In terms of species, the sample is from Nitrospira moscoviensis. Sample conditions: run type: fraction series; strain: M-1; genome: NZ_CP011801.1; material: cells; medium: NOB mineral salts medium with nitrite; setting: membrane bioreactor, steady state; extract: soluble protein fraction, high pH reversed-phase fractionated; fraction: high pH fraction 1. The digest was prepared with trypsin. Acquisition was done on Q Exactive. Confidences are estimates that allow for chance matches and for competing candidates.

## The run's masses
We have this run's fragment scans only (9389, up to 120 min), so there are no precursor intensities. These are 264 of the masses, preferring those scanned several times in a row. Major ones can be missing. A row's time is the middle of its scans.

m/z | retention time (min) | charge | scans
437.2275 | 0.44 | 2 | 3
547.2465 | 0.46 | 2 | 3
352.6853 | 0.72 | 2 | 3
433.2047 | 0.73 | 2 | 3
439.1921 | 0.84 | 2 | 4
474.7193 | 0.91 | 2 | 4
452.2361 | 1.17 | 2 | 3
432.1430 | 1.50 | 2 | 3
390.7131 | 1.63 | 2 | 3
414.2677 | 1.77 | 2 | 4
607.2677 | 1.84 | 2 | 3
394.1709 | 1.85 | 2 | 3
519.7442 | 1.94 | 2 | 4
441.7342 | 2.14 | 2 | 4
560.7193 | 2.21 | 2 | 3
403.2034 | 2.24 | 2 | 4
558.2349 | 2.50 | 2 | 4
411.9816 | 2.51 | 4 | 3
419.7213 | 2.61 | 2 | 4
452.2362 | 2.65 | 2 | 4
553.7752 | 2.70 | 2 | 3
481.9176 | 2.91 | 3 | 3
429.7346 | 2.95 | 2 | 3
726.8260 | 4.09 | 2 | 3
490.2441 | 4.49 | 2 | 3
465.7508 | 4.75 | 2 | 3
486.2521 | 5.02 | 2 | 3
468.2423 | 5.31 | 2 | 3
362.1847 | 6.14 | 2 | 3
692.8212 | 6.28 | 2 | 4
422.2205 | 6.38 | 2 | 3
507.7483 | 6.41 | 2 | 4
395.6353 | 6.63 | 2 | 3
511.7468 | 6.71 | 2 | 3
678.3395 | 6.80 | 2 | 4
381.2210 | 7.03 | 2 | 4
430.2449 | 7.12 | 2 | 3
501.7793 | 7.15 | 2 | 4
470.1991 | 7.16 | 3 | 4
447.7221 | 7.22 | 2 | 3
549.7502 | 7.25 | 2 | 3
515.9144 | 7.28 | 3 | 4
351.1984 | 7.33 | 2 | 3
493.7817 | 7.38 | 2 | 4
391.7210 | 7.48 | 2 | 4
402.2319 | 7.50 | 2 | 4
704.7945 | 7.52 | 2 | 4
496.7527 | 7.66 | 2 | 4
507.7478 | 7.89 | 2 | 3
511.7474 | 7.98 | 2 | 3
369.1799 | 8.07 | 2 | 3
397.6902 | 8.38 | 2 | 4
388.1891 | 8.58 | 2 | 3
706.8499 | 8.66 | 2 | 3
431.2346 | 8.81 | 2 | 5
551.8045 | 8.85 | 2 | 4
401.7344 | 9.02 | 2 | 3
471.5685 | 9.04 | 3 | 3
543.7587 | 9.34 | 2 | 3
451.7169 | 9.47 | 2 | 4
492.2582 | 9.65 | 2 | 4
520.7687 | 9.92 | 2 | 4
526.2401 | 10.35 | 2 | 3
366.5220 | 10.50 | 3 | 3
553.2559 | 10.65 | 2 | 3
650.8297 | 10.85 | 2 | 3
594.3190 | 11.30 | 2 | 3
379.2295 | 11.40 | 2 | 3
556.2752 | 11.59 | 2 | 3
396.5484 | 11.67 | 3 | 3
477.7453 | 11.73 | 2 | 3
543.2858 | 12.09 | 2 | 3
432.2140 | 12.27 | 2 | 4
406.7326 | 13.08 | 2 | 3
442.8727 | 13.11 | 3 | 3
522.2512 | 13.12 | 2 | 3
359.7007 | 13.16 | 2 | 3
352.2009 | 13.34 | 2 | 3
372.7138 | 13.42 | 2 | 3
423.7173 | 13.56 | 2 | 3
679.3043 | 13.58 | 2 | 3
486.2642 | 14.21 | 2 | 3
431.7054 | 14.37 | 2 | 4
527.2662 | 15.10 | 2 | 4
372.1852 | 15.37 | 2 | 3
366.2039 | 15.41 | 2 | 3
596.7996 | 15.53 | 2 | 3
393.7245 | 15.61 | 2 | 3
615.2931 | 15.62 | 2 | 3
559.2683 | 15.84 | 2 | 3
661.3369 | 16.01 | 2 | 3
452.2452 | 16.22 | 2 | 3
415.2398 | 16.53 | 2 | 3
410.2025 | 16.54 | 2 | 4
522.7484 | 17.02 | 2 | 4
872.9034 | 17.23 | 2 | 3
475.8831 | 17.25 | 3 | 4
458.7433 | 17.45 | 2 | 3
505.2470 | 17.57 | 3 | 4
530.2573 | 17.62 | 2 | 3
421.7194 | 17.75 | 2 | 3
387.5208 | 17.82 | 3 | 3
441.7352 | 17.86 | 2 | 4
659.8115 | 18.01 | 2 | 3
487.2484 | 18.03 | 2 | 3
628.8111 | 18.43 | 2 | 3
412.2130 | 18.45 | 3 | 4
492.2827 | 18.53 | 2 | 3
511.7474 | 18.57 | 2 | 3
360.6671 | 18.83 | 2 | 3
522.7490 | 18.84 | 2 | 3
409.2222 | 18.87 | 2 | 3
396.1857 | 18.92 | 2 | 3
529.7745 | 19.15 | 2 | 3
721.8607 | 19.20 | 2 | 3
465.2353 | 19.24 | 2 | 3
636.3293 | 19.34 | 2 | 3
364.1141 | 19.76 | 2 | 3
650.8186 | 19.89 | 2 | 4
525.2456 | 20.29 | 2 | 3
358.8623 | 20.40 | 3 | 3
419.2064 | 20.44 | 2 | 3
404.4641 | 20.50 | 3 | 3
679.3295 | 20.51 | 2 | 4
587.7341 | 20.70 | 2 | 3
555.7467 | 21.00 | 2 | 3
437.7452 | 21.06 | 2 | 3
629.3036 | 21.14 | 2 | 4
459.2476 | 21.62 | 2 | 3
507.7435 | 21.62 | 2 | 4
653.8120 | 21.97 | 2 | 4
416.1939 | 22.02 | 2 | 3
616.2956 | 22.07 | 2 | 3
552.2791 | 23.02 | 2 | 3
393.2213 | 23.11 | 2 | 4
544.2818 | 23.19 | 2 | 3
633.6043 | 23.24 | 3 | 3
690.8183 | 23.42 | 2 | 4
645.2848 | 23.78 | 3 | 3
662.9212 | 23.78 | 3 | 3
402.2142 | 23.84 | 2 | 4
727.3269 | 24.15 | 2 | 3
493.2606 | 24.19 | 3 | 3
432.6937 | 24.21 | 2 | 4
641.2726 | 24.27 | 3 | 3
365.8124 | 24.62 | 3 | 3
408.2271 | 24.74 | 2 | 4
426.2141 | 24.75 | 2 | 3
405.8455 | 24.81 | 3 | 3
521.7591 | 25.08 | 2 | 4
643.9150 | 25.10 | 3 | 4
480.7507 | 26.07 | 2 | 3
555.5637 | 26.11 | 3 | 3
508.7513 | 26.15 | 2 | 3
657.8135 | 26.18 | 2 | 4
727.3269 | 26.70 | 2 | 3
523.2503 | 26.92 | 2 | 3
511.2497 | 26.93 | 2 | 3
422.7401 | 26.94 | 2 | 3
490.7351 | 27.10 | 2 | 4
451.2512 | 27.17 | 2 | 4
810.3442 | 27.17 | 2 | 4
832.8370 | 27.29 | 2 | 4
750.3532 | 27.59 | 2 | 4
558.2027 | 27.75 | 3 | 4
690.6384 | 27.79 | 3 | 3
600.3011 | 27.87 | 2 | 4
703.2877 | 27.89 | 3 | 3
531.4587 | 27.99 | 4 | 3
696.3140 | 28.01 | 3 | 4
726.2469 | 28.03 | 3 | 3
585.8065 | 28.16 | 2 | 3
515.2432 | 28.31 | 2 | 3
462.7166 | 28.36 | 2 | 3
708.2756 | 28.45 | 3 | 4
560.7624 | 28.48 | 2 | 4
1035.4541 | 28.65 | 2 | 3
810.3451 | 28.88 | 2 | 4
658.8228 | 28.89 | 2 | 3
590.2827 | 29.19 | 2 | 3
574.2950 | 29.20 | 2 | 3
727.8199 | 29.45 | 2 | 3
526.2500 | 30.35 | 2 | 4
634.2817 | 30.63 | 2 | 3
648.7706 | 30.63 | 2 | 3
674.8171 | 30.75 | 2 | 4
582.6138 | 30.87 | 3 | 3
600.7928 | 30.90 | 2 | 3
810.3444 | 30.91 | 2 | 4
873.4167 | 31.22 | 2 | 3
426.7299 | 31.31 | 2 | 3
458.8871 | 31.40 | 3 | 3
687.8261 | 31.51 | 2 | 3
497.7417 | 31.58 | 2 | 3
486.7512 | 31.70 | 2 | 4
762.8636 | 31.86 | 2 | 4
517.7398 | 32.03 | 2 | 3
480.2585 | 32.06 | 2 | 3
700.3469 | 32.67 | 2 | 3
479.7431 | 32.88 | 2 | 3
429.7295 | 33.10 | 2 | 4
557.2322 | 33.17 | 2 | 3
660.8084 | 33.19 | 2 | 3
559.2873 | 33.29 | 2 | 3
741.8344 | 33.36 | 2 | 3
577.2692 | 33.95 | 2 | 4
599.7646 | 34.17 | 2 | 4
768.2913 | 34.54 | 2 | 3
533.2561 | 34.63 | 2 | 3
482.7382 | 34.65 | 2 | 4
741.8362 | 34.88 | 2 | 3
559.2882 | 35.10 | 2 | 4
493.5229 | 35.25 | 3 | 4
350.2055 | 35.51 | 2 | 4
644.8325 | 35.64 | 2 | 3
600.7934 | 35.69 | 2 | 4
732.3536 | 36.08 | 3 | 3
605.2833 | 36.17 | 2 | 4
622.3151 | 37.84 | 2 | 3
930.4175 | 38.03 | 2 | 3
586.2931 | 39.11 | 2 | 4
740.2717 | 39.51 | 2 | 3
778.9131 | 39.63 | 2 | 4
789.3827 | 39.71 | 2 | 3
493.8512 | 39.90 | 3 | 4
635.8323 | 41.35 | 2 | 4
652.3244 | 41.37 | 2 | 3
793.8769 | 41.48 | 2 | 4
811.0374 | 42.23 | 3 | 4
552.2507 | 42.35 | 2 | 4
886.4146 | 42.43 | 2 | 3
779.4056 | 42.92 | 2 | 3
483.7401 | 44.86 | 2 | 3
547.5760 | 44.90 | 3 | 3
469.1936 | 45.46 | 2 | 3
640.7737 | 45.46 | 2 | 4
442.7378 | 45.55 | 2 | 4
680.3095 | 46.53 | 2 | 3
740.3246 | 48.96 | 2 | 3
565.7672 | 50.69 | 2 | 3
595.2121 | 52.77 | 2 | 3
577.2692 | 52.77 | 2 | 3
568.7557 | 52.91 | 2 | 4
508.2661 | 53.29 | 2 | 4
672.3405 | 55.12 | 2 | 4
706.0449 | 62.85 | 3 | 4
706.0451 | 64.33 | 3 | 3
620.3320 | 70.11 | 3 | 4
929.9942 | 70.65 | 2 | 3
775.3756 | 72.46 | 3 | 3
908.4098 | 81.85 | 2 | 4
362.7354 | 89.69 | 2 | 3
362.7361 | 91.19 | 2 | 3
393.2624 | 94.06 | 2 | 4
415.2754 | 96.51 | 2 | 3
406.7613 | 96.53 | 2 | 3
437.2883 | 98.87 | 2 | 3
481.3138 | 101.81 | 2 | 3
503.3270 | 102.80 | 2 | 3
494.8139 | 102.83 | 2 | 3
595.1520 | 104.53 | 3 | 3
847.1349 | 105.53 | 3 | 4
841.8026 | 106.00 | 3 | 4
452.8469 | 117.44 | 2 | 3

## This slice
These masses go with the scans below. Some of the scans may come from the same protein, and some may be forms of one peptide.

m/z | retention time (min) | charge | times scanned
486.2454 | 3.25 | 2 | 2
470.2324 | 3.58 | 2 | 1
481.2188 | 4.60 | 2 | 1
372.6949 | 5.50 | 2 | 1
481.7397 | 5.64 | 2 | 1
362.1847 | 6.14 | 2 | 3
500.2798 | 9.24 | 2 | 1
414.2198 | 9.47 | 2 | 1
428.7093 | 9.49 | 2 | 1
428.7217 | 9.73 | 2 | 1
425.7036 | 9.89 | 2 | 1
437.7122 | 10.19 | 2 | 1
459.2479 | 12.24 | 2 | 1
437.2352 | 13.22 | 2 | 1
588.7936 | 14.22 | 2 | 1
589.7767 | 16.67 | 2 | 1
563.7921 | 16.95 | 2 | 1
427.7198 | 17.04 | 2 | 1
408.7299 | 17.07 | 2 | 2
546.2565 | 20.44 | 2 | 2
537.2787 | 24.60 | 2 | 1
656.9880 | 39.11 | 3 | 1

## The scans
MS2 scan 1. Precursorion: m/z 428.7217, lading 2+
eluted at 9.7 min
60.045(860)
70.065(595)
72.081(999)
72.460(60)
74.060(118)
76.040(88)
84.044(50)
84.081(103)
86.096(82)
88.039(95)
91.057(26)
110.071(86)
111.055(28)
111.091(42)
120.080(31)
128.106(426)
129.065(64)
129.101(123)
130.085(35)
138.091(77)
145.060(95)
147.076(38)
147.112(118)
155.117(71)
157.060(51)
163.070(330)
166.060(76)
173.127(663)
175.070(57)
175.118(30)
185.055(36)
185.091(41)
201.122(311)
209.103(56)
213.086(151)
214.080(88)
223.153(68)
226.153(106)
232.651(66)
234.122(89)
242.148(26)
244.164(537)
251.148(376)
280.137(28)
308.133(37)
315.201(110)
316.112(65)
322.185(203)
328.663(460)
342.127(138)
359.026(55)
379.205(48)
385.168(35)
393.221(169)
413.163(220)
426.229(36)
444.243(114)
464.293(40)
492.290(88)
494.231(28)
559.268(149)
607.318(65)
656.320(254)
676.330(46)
Proposed peptide: VTPDEAPK
Match probability: 99%
Protein: 3-oxoacyl-[acyl-carrier-protein] synthase 2 (fabF, A0A0K2G906)
Ions assigned: [(70.065, "immonium P"), (72.081, "immonium V"), (74.060, "immonium T"), (84.044, "immonium E-H2O"), (84.081, "immonium K-NH3"), (88.039, "immonium D"), (129.101, "y1-H2O"), (130.085, "y1-NH3"), (147.112, "y1"), (173.127, "a2"), (185.091, "int PD-CO"), (201.122, "b2"), (213.086, "int PD"), (226.153, "y2-H2O"), (244.164, "y2"), (280.137, "y5²⁺"), (315.201, "y3"), (316.112, "int DEA"), (328.663, "y6²⁺"), (342.127, "int PDE"), (413.163, "int PDEA"), (426.229, "y4-H2O"), (444.243, "y4"), (559.268, "y5"), (656.320, "y6")]
Probable second peptide in the scan: LHAAVDSSG, charge 2, m/z 428.71; its peaks: y1 76.040, y2 163.070, b2 251.148, b3 322.185, b4 393.221, b5 492.290, b6 607.318

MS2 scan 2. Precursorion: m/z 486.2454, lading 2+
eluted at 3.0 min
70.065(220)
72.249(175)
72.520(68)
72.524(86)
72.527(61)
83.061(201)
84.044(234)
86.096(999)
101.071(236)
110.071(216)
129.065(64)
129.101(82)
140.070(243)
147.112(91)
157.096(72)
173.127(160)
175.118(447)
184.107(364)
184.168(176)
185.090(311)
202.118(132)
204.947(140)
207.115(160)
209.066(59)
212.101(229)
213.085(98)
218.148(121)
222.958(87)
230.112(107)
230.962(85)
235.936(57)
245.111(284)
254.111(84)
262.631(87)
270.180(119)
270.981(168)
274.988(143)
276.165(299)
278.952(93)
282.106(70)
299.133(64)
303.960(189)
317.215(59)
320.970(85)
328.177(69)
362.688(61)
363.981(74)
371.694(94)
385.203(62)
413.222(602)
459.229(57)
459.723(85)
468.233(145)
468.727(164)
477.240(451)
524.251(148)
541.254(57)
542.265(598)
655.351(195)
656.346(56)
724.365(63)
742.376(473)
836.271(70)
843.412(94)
Proposed peptide: QTSLEHTR
Match probability: 99%
Protein: Elongation factor G (fusA, A0A0K2G9I2)
Ions assigned: [(84.044, "immonium E-H2O"), (86.096, "immonium L/I"), (101.071, "a1"), (110.071, "immonium H"), (175.118, "y1"), (202.118, "a2"), (212.101, "b2-H2O"), (213.085, "b2-NH3"), (230.112, "b2"), (262.631, "y4-H2O²⁺"), (276.165, "y2"), (299.133, "b3-H2O"), (328.177, "y5²⁺"), (362.688, "y6-H2O²⁺"), (371.694, "y6²⁺"), (413.222, "y3"), (477.240, "precursor-H2O²⁺"), (524.251, "y4-H2O"), (541.254, "b5-H2O"), (542.265, "y4"), (655.351, "y5"), (724.365, "y6-H2O"), (742.376, "y6")]

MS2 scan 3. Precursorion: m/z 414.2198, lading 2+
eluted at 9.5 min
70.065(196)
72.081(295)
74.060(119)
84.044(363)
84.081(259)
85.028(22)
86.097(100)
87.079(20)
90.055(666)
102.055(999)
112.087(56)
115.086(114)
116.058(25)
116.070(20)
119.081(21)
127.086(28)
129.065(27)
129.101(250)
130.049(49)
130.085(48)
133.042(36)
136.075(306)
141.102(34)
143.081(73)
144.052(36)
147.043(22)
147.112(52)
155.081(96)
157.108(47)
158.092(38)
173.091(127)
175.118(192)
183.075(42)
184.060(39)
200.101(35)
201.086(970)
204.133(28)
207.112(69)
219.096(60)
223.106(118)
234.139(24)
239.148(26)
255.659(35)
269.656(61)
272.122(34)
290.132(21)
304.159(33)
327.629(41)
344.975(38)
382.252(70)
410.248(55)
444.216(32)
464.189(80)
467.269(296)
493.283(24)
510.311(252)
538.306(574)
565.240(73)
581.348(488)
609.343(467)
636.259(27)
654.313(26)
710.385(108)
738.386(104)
Proposed peptide: RGPVGAAEA
Match probability: 99%
Protein: DNA translocase FtsK 2 (ftsK, A0A0K2G7I9)
Ions assigned: [(70.065, "immonium P"), (72.081, "immonium V"), (84.044, "immonium E-H2O"), (90.055, "y1"), (102.055, "immonium E"), (112.087, "immonium R-NH3"), (115.086, "int AA-CO"), (127.086, "int GP-CO"), (129.065, "int GA"), (143.081, "int AA"), (155.081, "int GP"), (200.101, "int GAA"), (201.086, "y2-H2O"), (219.096, "y2"), (234.139, "b5²⁺"), (269.656, "b6²⁺"), (272.122, "y3-H2O"), (290.132, "y3"), (382.252, "a4"), (410.248, "b4"), (467.269, "b5"), (510.311, "a6"), (538.306, "b6"), (581.348, "a7"), (609.343, "b7"), (710.385, "a8"), (738.386, "b8")]

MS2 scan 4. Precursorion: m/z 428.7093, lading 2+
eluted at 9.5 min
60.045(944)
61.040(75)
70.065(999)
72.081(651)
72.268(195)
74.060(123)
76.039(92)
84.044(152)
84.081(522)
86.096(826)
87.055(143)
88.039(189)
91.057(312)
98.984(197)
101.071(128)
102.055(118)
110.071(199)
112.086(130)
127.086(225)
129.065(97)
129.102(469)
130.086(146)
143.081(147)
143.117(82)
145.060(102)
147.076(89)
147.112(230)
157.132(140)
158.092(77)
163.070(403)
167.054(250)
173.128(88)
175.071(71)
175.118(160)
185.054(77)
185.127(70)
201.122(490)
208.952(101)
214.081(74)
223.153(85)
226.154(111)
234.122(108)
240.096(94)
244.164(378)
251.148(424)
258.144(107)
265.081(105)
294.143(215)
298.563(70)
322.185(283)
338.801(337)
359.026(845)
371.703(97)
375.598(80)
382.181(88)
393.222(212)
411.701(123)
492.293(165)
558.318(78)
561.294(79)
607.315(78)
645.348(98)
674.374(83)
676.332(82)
Proposed peptide: LHAAVDSSG
Match probability: 99%
Protein: Glucose-1-phosphate adenylyltransferase (glgC1, A0A0K2GD78)
Ions assigned: [(60.045, "immonium S"), (72.081, "immonium V"), (76.039, "y1"), (86.096, "immonium L/I"), (88.039, "immonium D"), (110.071, "immonium H"), (145.060, "y2-H2O"), (163.070, "y2"), (223.153, "a2"), (251.148, "b2"), (322.185, "b3"), (393.222, "b4"), (492.293, "b5"), (607.315, "b6"), (676.332, "b7-H2O")]

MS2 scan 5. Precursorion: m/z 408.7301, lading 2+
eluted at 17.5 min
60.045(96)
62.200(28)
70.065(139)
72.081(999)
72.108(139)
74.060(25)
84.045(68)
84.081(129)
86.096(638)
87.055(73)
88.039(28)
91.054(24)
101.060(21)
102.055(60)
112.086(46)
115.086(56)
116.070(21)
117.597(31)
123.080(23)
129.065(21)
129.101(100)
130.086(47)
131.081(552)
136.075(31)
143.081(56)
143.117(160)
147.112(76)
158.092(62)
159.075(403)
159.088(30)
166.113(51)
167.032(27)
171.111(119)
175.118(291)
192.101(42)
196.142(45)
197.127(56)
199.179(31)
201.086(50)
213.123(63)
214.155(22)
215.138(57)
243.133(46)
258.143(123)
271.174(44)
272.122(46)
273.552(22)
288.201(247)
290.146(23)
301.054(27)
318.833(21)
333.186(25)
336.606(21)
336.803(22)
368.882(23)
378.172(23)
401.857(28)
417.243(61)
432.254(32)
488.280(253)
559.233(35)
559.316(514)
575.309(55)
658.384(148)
Proposed peptide: SAVAAELR
Match probability: 99%
Protein: uroporphyrinogen-III C-methyltransferase (cobA, A0A0K2GAM7)
Ions assigned: [(60.045, "a1"), (72.081, "immonium V"), (84.045, "immonium E-H2O"), (86.096, "immonium L/I"), (102.055, "immonium E"), (112.086, "immonium R-NH3"), (115.086, "int AA-CO"), (131.081, "a2"), (143.081, "int AA"), (143.117, "int AV-CO"), (158.092, "y1-NH3"), (159.075, "b2"), (171.111, "int AV"), (175.118, "y1"), (201.086, "int AE"), (215.138, "int EL-CO"), (243.133, "int EL"), (258.143, "b3"), (271.174, "y2-NH3"), (272.122, "int AAE"), (288.201, "y2"), (417.243, "y3"), (488.280, "y4"), (559.316, "y5"), (658.384, "y6")]

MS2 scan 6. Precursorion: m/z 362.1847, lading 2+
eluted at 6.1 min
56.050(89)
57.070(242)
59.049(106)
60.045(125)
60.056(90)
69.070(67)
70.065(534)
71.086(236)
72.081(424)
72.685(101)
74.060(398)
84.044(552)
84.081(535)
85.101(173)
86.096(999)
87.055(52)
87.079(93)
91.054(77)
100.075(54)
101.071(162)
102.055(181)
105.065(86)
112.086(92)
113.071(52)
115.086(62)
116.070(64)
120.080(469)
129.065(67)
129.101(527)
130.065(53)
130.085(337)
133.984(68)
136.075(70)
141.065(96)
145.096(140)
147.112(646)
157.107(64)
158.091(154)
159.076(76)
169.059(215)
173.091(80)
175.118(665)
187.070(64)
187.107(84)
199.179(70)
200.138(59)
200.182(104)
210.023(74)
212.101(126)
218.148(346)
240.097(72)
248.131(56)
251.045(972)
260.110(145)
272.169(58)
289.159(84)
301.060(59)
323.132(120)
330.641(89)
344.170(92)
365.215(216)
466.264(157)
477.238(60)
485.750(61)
Proposed peptide: EGATFAK
Match probability: 98%
Protein: histidine kinase (NITMOv2_0569, A0A0K2G7U8)
Ions assigned: [(74.060, "immonium T"), (84.044, "immonium E-H2O"), (84.081, "immonium K-NH3"), (102.055, "a1"), (120.080, "immonium F"), (129.101, "y1-H2O"), (130.085, "y1-NH3"), (147.112, "y1"), (159.076, "a2"), (169.059, "b2-H2O"), (187.070, "b2"), (200.138, "y2-H2O"), (218.148, "y2"), (240.097, "b3-H2O"), (365.215, "y3"), (466.264, "y4")]

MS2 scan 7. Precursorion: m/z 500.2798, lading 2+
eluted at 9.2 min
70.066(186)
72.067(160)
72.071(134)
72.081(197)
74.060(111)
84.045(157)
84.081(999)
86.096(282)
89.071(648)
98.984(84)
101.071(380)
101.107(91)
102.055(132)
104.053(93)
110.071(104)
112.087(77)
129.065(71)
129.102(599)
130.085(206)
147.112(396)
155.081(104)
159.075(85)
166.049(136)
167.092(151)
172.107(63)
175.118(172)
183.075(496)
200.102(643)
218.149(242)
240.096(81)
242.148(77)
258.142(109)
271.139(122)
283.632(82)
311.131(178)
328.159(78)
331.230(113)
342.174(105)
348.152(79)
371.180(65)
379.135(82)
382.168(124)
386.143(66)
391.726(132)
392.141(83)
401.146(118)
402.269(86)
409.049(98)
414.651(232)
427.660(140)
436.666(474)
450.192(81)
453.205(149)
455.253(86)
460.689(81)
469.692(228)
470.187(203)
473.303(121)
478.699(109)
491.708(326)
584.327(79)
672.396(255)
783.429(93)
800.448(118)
Proposed peptide: AQQAQAALAK
Match probability: 99%
Protein: Putative RND efflux system, membrane fusion protein (NITMOv2_0021, A0A0K2G6B4)
Ions assigned: [(84.045, "immonium Q-NH3"), (84.081, "immonium K-NH3"), (86.096, "immonium L/I"), (101.071, "immonium Q"), (101.107, "immonium K"), (129.102, "y1-H2O"), (130.085, "y1-NH3"), (147.112, "y1"), (172.107, "a2"), (183.075, "b2-NH3"), (200.102, "b2"), (218.149, "y2"), (271.139, "int AQA"), (311.131, "b3-NH3"), (328.159, "b3"), (331.230, "y3"), (342.174, "int AQAA"), (382.168, "b4-NH3"), (402.269, "y4"), (473.303, "y5"), (672.396, "y7"), (783.429, "y8-NH3"), (800.448, "y8")]

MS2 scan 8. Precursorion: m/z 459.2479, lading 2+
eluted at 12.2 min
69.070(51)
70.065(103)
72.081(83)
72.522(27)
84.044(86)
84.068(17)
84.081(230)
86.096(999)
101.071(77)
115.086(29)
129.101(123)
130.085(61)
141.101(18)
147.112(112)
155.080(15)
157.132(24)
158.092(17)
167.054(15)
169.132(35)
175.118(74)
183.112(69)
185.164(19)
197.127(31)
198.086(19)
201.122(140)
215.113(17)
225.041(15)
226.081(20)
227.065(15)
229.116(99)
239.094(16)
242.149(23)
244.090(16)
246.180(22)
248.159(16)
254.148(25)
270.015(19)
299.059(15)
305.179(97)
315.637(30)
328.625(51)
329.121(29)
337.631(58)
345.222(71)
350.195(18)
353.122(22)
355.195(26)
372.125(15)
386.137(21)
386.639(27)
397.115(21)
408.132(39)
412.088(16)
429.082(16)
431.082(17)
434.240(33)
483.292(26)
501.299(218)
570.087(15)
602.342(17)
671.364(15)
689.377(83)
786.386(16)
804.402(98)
Proposed peptide: IDSTPVGTK
Match probability: 99%
Protein: DNA topoisomerase 1 (topA, A0A0K2G8P4)
Ions assigned: [(70.065, "immonium P"), (72.081, "immonium V"), (84.081, "immonium K-NH3"), (86.096, "immonium L/I"), (129.101, "y1-H2O"), (130.085, "y1-NH3"), (147.112, "y1"), (169.132, "int PV-CO"), (197.127, "int PV"), (201.122, "a2"), (229.116, "b2"), (242.149, "y5-H2O²⁺"), (248.159, "y2"), (254.148, "int PVG"), (305.179, "y3"), (355.195, "int TPVG"), (483.292, "y5-H2O"), (501.299, "y5"), (602.342, "y6"), (671.364, "y7-H2O"), (689.377, "y7"), (786.386, "y8-H2O"), (804.402, "y8")]

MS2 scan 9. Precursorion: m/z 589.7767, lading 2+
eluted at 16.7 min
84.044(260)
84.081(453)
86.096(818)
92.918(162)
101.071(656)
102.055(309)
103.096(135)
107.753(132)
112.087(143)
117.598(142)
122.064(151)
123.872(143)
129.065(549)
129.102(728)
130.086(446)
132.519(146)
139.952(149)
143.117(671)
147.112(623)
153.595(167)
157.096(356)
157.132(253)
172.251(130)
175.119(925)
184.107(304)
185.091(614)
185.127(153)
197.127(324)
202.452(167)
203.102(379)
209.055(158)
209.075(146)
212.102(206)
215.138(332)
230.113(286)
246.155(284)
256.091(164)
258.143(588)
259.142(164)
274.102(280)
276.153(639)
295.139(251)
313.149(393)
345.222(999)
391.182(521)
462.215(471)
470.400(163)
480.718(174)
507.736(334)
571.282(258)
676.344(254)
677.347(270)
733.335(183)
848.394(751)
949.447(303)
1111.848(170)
Proposed peptide: GATTGDTLADEK
Match probability: 99%
Protein: Elongation factor G (fusA, A0A0K2G9I2)
Ions assigned: [(84.044, "immonium E-H2O"), (84.081, "immonium K-NH3"), (86.096, "immonium L/I"), (101.071, "a2"), (102.055, "immonium E"), (129.065, "b2"), (129.102, "y1-H2O"), (130.086, "y1-NH3"), (147.112, "y1"), (212.102, "b3-H2O"), (230.113, "b3"), (256.091, "int TGD-H2O"), (258.143, "y2-H2O"), (274.102, "int TGD"), (276.153, "y2"), (313.149, "b4-H2O"), (391.182, "y3"), (462.215, "y4"), (676.344, "y6"), (848.394, "y8"), (949.447, "y9")]

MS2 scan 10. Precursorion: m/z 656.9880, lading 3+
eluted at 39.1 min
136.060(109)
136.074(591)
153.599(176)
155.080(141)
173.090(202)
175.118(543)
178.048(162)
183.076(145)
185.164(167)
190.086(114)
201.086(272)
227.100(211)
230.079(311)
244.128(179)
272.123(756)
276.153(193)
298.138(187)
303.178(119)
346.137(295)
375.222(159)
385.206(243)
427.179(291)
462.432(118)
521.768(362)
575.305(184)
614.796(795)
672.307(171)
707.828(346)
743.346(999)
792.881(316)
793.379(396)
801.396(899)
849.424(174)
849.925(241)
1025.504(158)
Proposed peptide: DGVLVAADGEPESRPATER
Match probability: 90%
Protein: Putative RND efflux system, membrane fusion protein (NITMOv2_0021, A0A0K2G6B4)
Ions assigned: [(155.080, "int AT-H2O"), (173.090, "int AT"), (175.118, "y1"), (227.100, "int EP"), (244.128, "a3"), (272.123, "b3"), (385.206, "b4"), (521.768, "y9²⁺"), (614.796, "y11²⁺"), (672.307, "y12²⁺"), (707.828, "y13²⁺"), (743.346, "y14²⁺"), (792.881, "y15²⁺"), (793.379, "y15²⁺+i"), (849.424, "y16²⁺"), (849.925, "y16²⁺+i"), (1025.504, "y9-NH3")]

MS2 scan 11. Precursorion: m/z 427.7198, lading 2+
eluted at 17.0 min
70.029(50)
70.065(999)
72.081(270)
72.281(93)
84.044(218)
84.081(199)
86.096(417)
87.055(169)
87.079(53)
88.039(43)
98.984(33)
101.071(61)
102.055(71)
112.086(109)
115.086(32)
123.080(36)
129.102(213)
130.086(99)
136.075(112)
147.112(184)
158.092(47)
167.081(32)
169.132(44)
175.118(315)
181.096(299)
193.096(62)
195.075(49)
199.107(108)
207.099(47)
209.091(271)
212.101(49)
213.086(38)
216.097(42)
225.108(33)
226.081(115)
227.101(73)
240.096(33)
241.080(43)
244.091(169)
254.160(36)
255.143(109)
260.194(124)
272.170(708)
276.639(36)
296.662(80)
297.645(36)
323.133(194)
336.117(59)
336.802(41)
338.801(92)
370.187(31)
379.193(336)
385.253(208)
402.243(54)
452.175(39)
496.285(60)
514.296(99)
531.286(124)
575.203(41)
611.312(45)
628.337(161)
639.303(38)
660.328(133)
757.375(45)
Proposed peptide: EPNELPR
Match probability: 99%
Protein: HEAT repeat domain-containing protein (NITMOv2_2409, A0A0K2GD76)
Ions assigned: [(70.065, "immonium P"), (84.044, "immonium E-H2O"), (86.096, "immonium L/I"), (87.055, "immonium N"), (102.055, "a1"), (112.086, "immonium R-NH3"), (158.092, "y1-NH3"), (175.118, "y1"), (199.107, "a2"), (209.091, "b2-H2O"), (212.101, "int PN"), (216.097, "int NE-CO"), (226.081, "int NE-H2O"), (227.101, "b2"), (244.091, "int NE"), (254.160, "y2-H2O"), (255.143, "y2-NH3"), (272.170, "y2"), (323.133, "b3-H2O"), (385.253, "y3"), (452.175, "b4-H2O"), (496.285, "y4-H2O"), (514.296, "y4"), (611.312, "y5-NH3"), (628.337, "y5")]

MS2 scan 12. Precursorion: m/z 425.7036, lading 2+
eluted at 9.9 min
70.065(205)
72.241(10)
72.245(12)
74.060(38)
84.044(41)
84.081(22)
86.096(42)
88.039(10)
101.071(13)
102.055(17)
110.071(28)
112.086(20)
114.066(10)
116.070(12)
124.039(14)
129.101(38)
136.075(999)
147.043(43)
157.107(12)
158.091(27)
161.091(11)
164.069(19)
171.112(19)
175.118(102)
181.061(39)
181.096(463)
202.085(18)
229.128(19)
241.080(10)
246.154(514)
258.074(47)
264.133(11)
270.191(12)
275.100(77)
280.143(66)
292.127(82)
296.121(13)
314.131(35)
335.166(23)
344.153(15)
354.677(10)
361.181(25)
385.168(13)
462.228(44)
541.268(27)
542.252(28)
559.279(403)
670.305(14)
Proposed peptide: YQPTDAR
Match probability: 99%
Protein: histidine kinase (NITMOv2_0569, A0A0K2G7U8)
Ions assigned: [(70.065, "immonium P"), (74.060, "immonium T"), (84.044, "immonium Q-NH3"), (88.039, "immonium D"), (101.071, "immonium Q"), (112.086, "immonium R-NH3"), (136.075, "immonium Y"), (157.107, "y1-H2O"), (158.091, "y1-NH3"), (175.118, "y1"), (229.128, "y2-NH3"), (246.154, "y2"), (264.133, "a2"), (275.100, "b2-NH3"), (280.143, "y5²⁺"), (292.127, "b2"), (296.121, "int PTD-H2O"), (314.131, "int PTD"), (335.166, "y6-H2O²⁺"), (344.153, "y3-NH3"), (361.181, "y3"), (385.168, "int PTDA"), (462.228, "y4"), (541.268, "y5-H2O"), (542.252, "y5-NH3"), (559.279, "y5"), (670.305, "y6-NH3")]

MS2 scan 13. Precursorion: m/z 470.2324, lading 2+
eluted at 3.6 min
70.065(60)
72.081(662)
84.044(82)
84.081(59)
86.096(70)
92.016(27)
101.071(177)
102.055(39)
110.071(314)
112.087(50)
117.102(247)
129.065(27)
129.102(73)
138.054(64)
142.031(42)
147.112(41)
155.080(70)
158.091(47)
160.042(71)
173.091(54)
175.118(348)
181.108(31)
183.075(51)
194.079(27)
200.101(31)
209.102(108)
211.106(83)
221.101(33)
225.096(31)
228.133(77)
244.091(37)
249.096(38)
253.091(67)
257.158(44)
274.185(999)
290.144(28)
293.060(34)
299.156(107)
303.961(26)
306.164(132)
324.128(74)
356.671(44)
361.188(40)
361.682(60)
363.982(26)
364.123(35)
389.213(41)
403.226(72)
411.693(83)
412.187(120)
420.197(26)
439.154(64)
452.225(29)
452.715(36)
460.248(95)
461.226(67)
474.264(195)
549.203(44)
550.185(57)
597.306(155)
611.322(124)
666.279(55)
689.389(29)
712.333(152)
Proposed peptide: VQDHADVR
Match probability: 99%
Protein: Glucose-1-phosphate adenylyltransferase (glgC1, A0A0K2GD78)
Ions assigned: [(72.081, "immonium V"), (84.044, "immonium Q-NH3"), (101.071, "immonium Q"), (110.071, "immonium H"), (112.087, "immonium R-NH3"), (158.091, "y1-NH3"), (175.118, "y1"), (181.108, "int HA-CO"), (209.102, "int HA"), (211.106, "b2-NH3"), (225.096, "int DH-CO"), (228.133, "b2"), (244.091, "int QD"), (253.091, "int DH"), (257.158, "y2-NH3"), (274.185, "y2"), (299.156, "y5²⁺"), (324.128, "int DHA"), (356.671, "y6²⁺"), (389.213, "y3"), (411.693, "y7-H2O²⁺"), (412.187, "y7-NH3²⁺"), (439.154, "int DHAD"), (460.248, "y4"), (461.226, "precursor-H2O²⁺"), (597.306, "y5"), (666.279, "b6"), (712.333, "y6")]

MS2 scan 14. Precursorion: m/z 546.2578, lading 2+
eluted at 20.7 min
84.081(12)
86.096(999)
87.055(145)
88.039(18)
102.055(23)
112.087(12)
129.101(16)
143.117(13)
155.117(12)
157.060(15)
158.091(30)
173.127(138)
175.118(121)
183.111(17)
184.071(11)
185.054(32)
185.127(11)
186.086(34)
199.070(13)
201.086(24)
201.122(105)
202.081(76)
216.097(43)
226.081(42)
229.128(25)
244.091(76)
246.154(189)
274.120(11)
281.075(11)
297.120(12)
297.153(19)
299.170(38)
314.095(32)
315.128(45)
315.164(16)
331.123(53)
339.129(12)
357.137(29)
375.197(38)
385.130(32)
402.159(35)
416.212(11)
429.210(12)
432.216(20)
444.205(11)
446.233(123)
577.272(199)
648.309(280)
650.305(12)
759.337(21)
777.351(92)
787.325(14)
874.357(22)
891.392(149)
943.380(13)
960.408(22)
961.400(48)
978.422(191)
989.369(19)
Proposed peptide: ISNEAMAEAR
Match probability: 99%
Protein: DNA topoisomerase 1 (topA, A0A0K2G8P4)
Ions assigned: [(86.096, "immonium L/I"), (87.055, "immonium N"), (102.055, "immonium E"), (112.087, "immonium R-NH3"), (158.091, "y1-NH3"), (173.127, "a2"), (175.118, "y1"), (183.111, "b2-H2O"), (184.071, "int SN-H2O"), (201.086, "int EA"), (201.122, "b2"), (202.081, "int SN"), (216.097, "int NE-CO"), (226.081, "int NE-H2O"), (229.128, "y2-NH3"), (244.091, "int NE"), (246.154, "y2"), (274.120, "int AMA"), (297.120, "int NEA-H2O"), (297.153, "b3-H2O"), (315.128, "int NEA"), (315.164, "b3"), (331.123, "int SNE"), (375.197, "y3"), (402.159, "int SNEA"), (416.212, "a4"), (429.210, "y4-NH3"), (444.205, "b4"), (446.233, "y4"), (577.272, "y5"), (648.309, "y6"), (759.337, "y7-H2O"), (777.351, "y7"), (891.392, "y8"), (960.408, "y9-H2O"), (961.400, "y9-NH3"), (978.422, "y9")]

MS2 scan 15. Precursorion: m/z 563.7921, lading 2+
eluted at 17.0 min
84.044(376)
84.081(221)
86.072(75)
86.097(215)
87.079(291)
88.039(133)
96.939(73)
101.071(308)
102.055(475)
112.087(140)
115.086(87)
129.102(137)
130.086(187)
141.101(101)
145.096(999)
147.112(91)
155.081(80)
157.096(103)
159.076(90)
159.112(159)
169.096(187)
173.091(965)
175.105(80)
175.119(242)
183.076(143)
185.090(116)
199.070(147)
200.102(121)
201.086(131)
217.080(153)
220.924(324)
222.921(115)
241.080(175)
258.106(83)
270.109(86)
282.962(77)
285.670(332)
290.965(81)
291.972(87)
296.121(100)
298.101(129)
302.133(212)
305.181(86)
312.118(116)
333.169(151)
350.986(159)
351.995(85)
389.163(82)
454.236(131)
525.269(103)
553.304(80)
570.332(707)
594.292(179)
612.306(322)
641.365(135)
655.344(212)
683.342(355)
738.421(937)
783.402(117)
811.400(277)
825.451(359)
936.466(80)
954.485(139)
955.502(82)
Proposed peptide: TAESPAPGAAVR
Match probability: 99%
Protein: Putative RND efflux system, membrane fusion protein (NITMOv2_0021, A0A0K2G6B4)
Ions assigned: [(84.044, "immonium E-H2O"), (102.055, "immonium E"), (112.087, "immonium R-NH3"), (145.096, "a2"), (155.081, "b2-H2O"), (173.091, "b2"), (175.119, "y1"), (200.102, "int GAA"), (285.670, "y6²⁺"), (302.133, "b3"), (389.163, "b4"), (553.304, "y6-NH3"), (570.332, "y6"), (641.365, "y7"), (738.421, "y8"), (825.451, "y9"), (954.485, "y10")]

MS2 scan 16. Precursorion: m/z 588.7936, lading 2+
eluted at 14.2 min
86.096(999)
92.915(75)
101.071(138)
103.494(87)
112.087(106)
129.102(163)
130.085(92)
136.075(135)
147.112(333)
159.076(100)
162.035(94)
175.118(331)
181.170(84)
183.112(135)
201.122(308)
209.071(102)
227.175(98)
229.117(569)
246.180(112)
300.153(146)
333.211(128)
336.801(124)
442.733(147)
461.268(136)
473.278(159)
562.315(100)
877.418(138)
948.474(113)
Proposed peptide: LDASNNTGASVK
Match probability: 99%
Protein: Small ribosomal subunit protein uS7 (rpsG, A0A0K2G9L3)
Ions assigned: [(86.096, "immonium L/I"), (129.102, "y1-H2O"), (130.085, "y1-NH3"), (147.112, "y1"), (159.076, "int AS"), (201.122, "a2"), (229.117, "b2"), (246.180, "y2"), (300.153, "b3"), (333.211, "y3"), (461.268, "y5"), (562.315, "y6"), (948.474, "y10")]

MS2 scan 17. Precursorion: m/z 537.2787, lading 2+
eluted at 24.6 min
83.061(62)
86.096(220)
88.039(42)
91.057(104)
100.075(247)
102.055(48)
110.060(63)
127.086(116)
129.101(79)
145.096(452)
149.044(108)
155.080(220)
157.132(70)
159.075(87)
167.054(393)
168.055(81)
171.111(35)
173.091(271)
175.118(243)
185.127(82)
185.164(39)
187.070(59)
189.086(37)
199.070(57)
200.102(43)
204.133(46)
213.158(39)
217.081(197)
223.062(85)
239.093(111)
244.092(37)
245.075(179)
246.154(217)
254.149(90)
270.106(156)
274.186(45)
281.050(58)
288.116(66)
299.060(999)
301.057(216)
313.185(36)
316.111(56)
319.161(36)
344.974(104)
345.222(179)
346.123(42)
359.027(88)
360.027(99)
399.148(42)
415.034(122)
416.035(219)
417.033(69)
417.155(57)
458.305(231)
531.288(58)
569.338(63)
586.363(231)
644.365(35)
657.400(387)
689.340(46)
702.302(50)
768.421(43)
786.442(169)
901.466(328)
Proposed peptide: ATDEAQLVAR
Match probability: 99%
Protein: RNA polymerase sigma factor (rpoE, A0A0K2GA48)
Ions assigned: [(86.096, "immonium L/I"), (88.039, "immonium D"), (102.055, "immonium E"), (145.096, "a2"), (155.080, "b2-H2O"), (171.111, "int VA"), (173.091, "b2"), (175.118, "y1"), (185.164, "int LV-CO"), (189.086, "int TD-CO"), (199.070, "int TD-H2O"), (200.102, "int AQ"), (213.158, "int LV"), (217.081, "int TD"), (245.075, "int DE"), (246.154, "y2"), (270.106, "b3-H2O"), (288.116, "b3"), (313.185, "int AQL"), (316.111, "int DEA"), (345.222, "y3"), (346.123, "int TDE"), (399.148, "b4-H2O"), (417.155, "b4"), (458.305, "y4"), (569.338, "y5-NH3"), (586.363, "y5"), (657.400, "y6"), (786.442, "y7"), (901.466, "y8")]

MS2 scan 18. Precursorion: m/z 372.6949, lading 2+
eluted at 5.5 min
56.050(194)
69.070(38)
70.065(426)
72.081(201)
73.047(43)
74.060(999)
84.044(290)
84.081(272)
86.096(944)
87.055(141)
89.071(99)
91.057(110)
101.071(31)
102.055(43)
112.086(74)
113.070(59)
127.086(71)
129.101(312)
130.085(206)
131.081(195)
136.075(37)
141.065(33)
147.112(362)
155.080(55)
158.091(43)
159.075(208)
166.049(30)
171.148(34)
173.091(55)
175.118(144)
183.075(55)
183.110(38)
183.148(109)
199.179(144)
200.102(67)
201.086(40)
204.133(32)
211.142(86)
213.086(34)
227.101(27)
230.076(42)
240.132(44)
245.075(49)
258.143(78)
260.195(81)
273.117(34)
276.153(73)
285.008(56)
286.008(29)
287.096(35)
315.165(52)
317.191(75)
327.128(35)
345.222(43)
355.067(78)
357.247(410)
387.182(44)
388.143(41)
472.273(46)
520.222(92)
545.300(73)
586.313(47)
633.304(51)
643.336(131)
Proposed peptide: TGNDPLK
Match probability: 99%
Protein: Small ribosomal subunit protein uS7 (rpsG, A0A0K2G9L3)
Ions assigned: [(70.065, "immonium P"), (74.060, "a1"), (84.081, "immonium K-NH3"), (86.096, "immonium L/I"), (87.055, "immonium N"), (129.101, "y1-H2O"), (130.085, "y1-NH3"), (131.081, "a2"), (141.065, "b2-H2O"), (147.112, "y1"), (159.075, "b2"), (183.148, "int PL-CO"), (211.142, "int PL"), (213.086, "int DP"), (230.076, "int ND"), (260.195, "y2"), (273.117, "b3"), (287.096, "int GND"), (327.128, "int NDP"), (357.247, "y3"), (388.143, "b4"), (472.273, "y4"), (586.313, "y5"), (643.336, "y6")]

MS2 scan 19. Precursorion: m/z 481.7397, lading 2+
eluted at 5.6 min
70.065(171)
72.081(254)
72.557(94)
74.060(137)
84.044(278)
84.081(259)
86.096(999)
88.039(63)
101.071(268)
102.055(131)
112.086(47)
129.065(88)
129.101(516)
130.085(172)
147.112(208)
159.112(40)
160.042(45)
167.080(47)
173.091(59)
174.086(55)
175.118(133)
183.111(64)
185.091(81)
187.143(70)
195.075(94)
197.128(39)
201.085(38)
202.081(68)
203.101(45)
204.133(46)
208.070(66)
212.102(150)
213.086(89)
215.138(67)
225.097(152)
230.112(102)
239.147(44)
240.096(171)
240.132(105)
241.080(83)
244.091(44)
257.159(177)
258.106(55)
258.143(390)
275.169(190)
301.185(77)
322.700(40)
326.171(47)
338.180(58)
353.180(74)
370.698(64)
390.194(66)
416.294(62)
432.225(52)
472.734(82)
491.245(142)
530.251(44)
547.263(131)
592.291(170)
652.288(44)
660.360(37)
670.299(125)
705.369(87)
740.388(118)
Proposed peptide: QELTTDQK
Match probability: 99%
Protein: DNA topoisomerase 1 (topA, A0A0K2G8P4)
Ions assigned: [(74.060, "immonium T"), (84.044, "immonium E-H2O"), (84.081, "immonium K-NH3"), (86.096, "immonium L/I"), (88.039, "immonium D"), (101.071, "a1"), (102.055, "immonium E"), (129.101, "y1-H2O"), (130.085, "y1-NH3"), (147.112, "y1"), (185.091, "int TT-H2O"), (187.143, "int LT-CO"), (197.128, "int LT-H2O"), (203.101, "int TT"), (215.138, "int LT"), (230.112, "a2"), (240.096, "b2-H2O"), (241.080, "b2-NH3"), (244.091, "int DQ"), (257.159, "y2-H2O"), (258.106, "b2"), (258.143, "y2-NH3"), (275.169, "y2"), (353.180, "b3-H2O"), (390.194, "y3"), (472.734, "precursor-H2O²⁺"), (491.245, "y4"), (592.291, "y5"), (670.299, "b6-H2O"), (705.369, "y6")]

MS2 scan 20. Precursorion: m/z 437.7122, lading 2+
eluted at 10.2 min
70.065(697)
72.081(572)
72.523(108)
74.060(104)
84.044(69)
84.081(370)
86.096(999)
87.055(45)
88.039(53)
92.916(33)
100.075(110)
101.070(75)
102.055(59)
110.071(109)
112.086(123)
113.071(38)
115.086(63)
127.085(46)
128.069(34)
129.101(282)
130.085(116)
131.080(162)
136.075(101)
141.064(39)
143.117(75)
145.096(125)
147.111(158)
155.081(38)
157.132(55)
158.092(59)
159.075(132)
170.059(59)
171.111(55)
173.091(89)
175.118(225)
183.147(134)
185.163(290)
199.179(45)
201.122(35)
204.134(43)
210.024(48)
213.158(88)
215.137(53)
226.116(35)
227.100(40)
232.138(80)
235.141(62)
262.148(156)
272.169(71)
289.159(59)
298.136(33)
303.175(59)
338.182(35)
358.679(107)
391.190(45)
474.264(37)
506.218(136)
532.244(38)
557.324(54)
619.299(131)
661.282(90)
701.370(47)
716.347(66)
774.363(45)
Proposed peptide: SAPLDESR
Match probability: 99%
Protein: RNA polymerase sigma factor (rpoE, A0A0K2GA48)
Ions assigned: [(70.065, "immonium P"), (84.044, "immonium E-H2O"), (86.096, "immonium L/I"), (88.039, "immonium D"), (102.055, "immonium E"), (112.086, "immonium R-NH3"), (131.080, "a2"), (141.064, "b2-H2O"), (158.092, "y1-NH3"), (159.075, "b2"), (175.118, "y1"), (262.148, "y2"), (358.679, "y6²⁺"), (391.190, "y3"), (506.218, "y4"), (619.299, "y5"), (716.347, "y6")]

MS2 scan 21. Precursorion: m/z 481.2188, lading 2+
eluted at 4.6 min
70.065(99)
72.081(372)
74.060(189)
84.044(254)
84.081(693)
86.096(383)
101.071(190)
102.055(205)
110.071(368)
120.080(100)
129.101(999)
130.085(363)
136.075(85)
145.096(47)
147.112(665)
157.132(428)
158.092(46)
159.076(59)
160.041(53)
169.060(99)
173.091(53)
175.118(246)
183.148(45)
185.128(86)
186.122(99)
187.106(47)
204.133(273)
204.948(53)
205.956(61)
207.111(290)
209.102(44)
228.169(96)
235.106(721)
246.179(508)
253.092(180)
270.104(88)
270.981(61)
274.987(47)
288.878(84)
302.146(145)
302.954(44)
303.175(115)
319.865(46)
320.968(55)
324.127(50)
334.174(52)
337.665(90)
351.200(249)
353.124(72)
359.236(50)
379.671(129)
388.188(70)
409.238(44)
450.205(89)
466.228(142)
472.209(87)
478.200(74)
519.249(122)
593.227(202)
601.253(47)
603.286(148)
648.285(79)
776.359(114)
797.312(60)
Proposed peptide: EGTAHDFGK
Match probability: 99%
Protein: Glucose-1-phosphate adenylyltransferase (glgC1, A0A0K2GD78)
Ions assigned: [(74.060, "immonium T"), (84.044, "immonium E-H2O"), (84.081, "immonium K-NH3"), (102.055, "a1"), (110.071, "immonium H"), (120.080, "immonium F"), (129.101, "y1-H2O"), (130.085, "y1-NH3"), (147.112, "y1"), (159.076, "a2"), (169.060, "b2-H2O"), (186.122, "y2-H2O"), (187.106, "y2-NH3"), (204.133, "y2"), (270.104, "b3-H2O"), (302.146, "y5²⁺"), (324.127, "int AHD"), (334.174, "y3-NH3"), (337.665, "y6²⁺"), (351.200, "y3"), (379.671, "y7-NH3²⁺"), (388.188, "y7²⁺"), (466.228, "y4"), (472.209, "precursor-H2O²⁺"), (478.200, "b5-H2O"), (593.227, "b6-H2O"), (603.286, "y5"), (797.312, "b8-H2O")]

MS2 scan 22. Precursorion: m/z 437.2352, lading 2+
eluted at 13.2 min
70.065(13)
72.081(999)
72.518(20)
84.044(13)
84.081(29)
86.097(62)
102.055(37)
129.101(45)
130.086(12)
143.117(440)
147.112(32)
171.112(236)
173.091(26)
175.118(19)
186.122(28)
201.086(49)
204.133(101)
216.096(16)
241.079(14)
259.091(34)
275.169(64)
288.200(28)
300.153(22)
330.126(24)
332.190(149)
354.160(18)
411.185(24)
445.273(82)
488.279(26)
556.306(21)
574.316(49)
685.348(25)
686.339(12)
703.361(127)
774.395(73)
Proposed peptide: VAEELGAGK
Match probability: 99%
Protein: cysteine synthase (cysK, A0A0K2GDY0)
Ions assigned: [(72.081, "immonium V"), (84.044, "immonium E-H2O"), (84.081, "immonium K-NH3"), (86.097, "immonium L/I"), (102.055, "immonium E"), (129.101, "y1-H2O"), (130.086, "y1-NH3"), (143.117, "a2"), (147.112, "y1"), (171.112, "b2"), (173.091, "int AE-CO"), (186.122, "y2-H2O"), (201.086, "int AE"), (204.133, "y2"), (241.079, "int EE-H2O"), (259.091, "int EE"), (275.169, "y3"), (300.153, "b3"), (330.126, "int AEE"), (332.190, "y4"), (411.185, "b4-H2O"), (445.273, "y5"), (556.306, "y6-H2O"), (574.316, "y6"), (685.348, "y7-H2O"), (703.361, "y7"), (774.395, "y8")]

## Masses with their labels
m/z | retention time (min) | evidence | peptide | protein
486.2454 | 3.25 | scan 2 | QTSLEHTR | fusA
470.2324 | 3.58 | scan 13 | VQDHADVR | glgC1
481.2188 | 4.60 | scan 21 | EGTAHDFGK | glgC1
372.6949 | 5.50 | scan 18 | TGNDPLK | rpsG
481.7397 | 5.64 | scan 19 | QELTTDQK | topA
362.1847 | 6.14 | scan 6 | EGATFAK | histidine kinase (A0A0K2G7U8)
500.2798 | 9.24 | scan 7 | AQQAQAALAK | Putative RND efflux system, membrane fusion protein (A0A0K2G6B4)
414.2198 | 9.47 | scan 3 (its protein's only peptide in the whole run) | RGPVGAAEA | ftsK (rests on one peptide)
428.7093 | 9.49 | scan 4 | LHAAVDSSG | glgC1
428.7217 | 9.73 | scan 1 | VTPDEAPK | fabF
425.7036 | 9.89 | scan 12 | YQPTDAR | histidine kinase (A0A0K2G7U8)
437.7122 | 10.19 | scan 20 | SAPLDESR | rpoE
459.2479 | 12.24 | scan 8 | IDSTPVGTK | topA
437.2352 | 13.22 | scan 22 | VAEELGAGK | cysK
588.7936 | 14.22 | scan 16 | LDASNNTGASVK | rpsG
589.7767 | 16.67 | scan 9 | GATTGDTLADEK | fusA
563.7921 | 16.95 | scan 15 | TAESPAPGAAVR | Putative RND efflux system, membrane fusion protein (A0A0K2G6B4)
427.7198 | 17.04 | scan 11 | EPNELPR | HEAT repeat domain-containing protein (A0A0K2GD76)
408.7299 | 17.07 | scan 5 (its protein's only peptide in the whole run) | SAVAAELR | cobA (rests on one peptide)
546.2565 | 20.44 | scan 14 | ISNEAMAEAR | topA
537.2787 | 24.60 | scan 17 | ATDEAQLVAR | rpoE
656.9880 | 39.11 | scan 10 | DGVLVAADGEPESRPATER | Putative RND efflux system, membrane fusion protein (A0A0K2G6B4)

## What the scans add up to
- Scans 2 and 9: 2 peptides of Elongation factor G (fusA, A0A0K2G9I2). These scans cover residues 4-11 and 382-393 of its 693 residues.
- Scans 4, 13 and 21: 3 peptides of Glucose-1-phosphate adenylyltransferase (glgC1, A0A0K2GD78). These scans cover residues 216-224, 337-344 and 404-412 of its 412 residues.
- Scans 6 and 12: 2 peptides of histidine kinase (NITMOv2_0569, A0A0K2G7U8). These scans cover residues 139-145 and 331-337 of its 627 residues.
- Scans 7, 10 and 15: 3 peptides of Putative RND efflux system, membrane fusion protein (NITMOv2_0021, A0A0K2G6B4). These scans cover residues 115-124, 263-274 and 352-370 of its 375 residues.
- Scans 8, 14 and 19: 3 peptides of DNA topoisomerase 1 (topA, A0A0K2G8P4). These scans cover residues 313-322, 400-408 and 659-666 of its 780 residues.
- Scans 16 and 18: 2 peptides of Small ribosomal subunit protein uS7 (rpsG, A0A0K2G9L3). These scans cover residues 54-60 and 125-136 of its 156 residues.
- Scans 17 and 20: 2 peptides of RNA polymerase sigma factor (rpoE, A0A0K2GA48). These scans cover residues 2-19 of its 200 residues.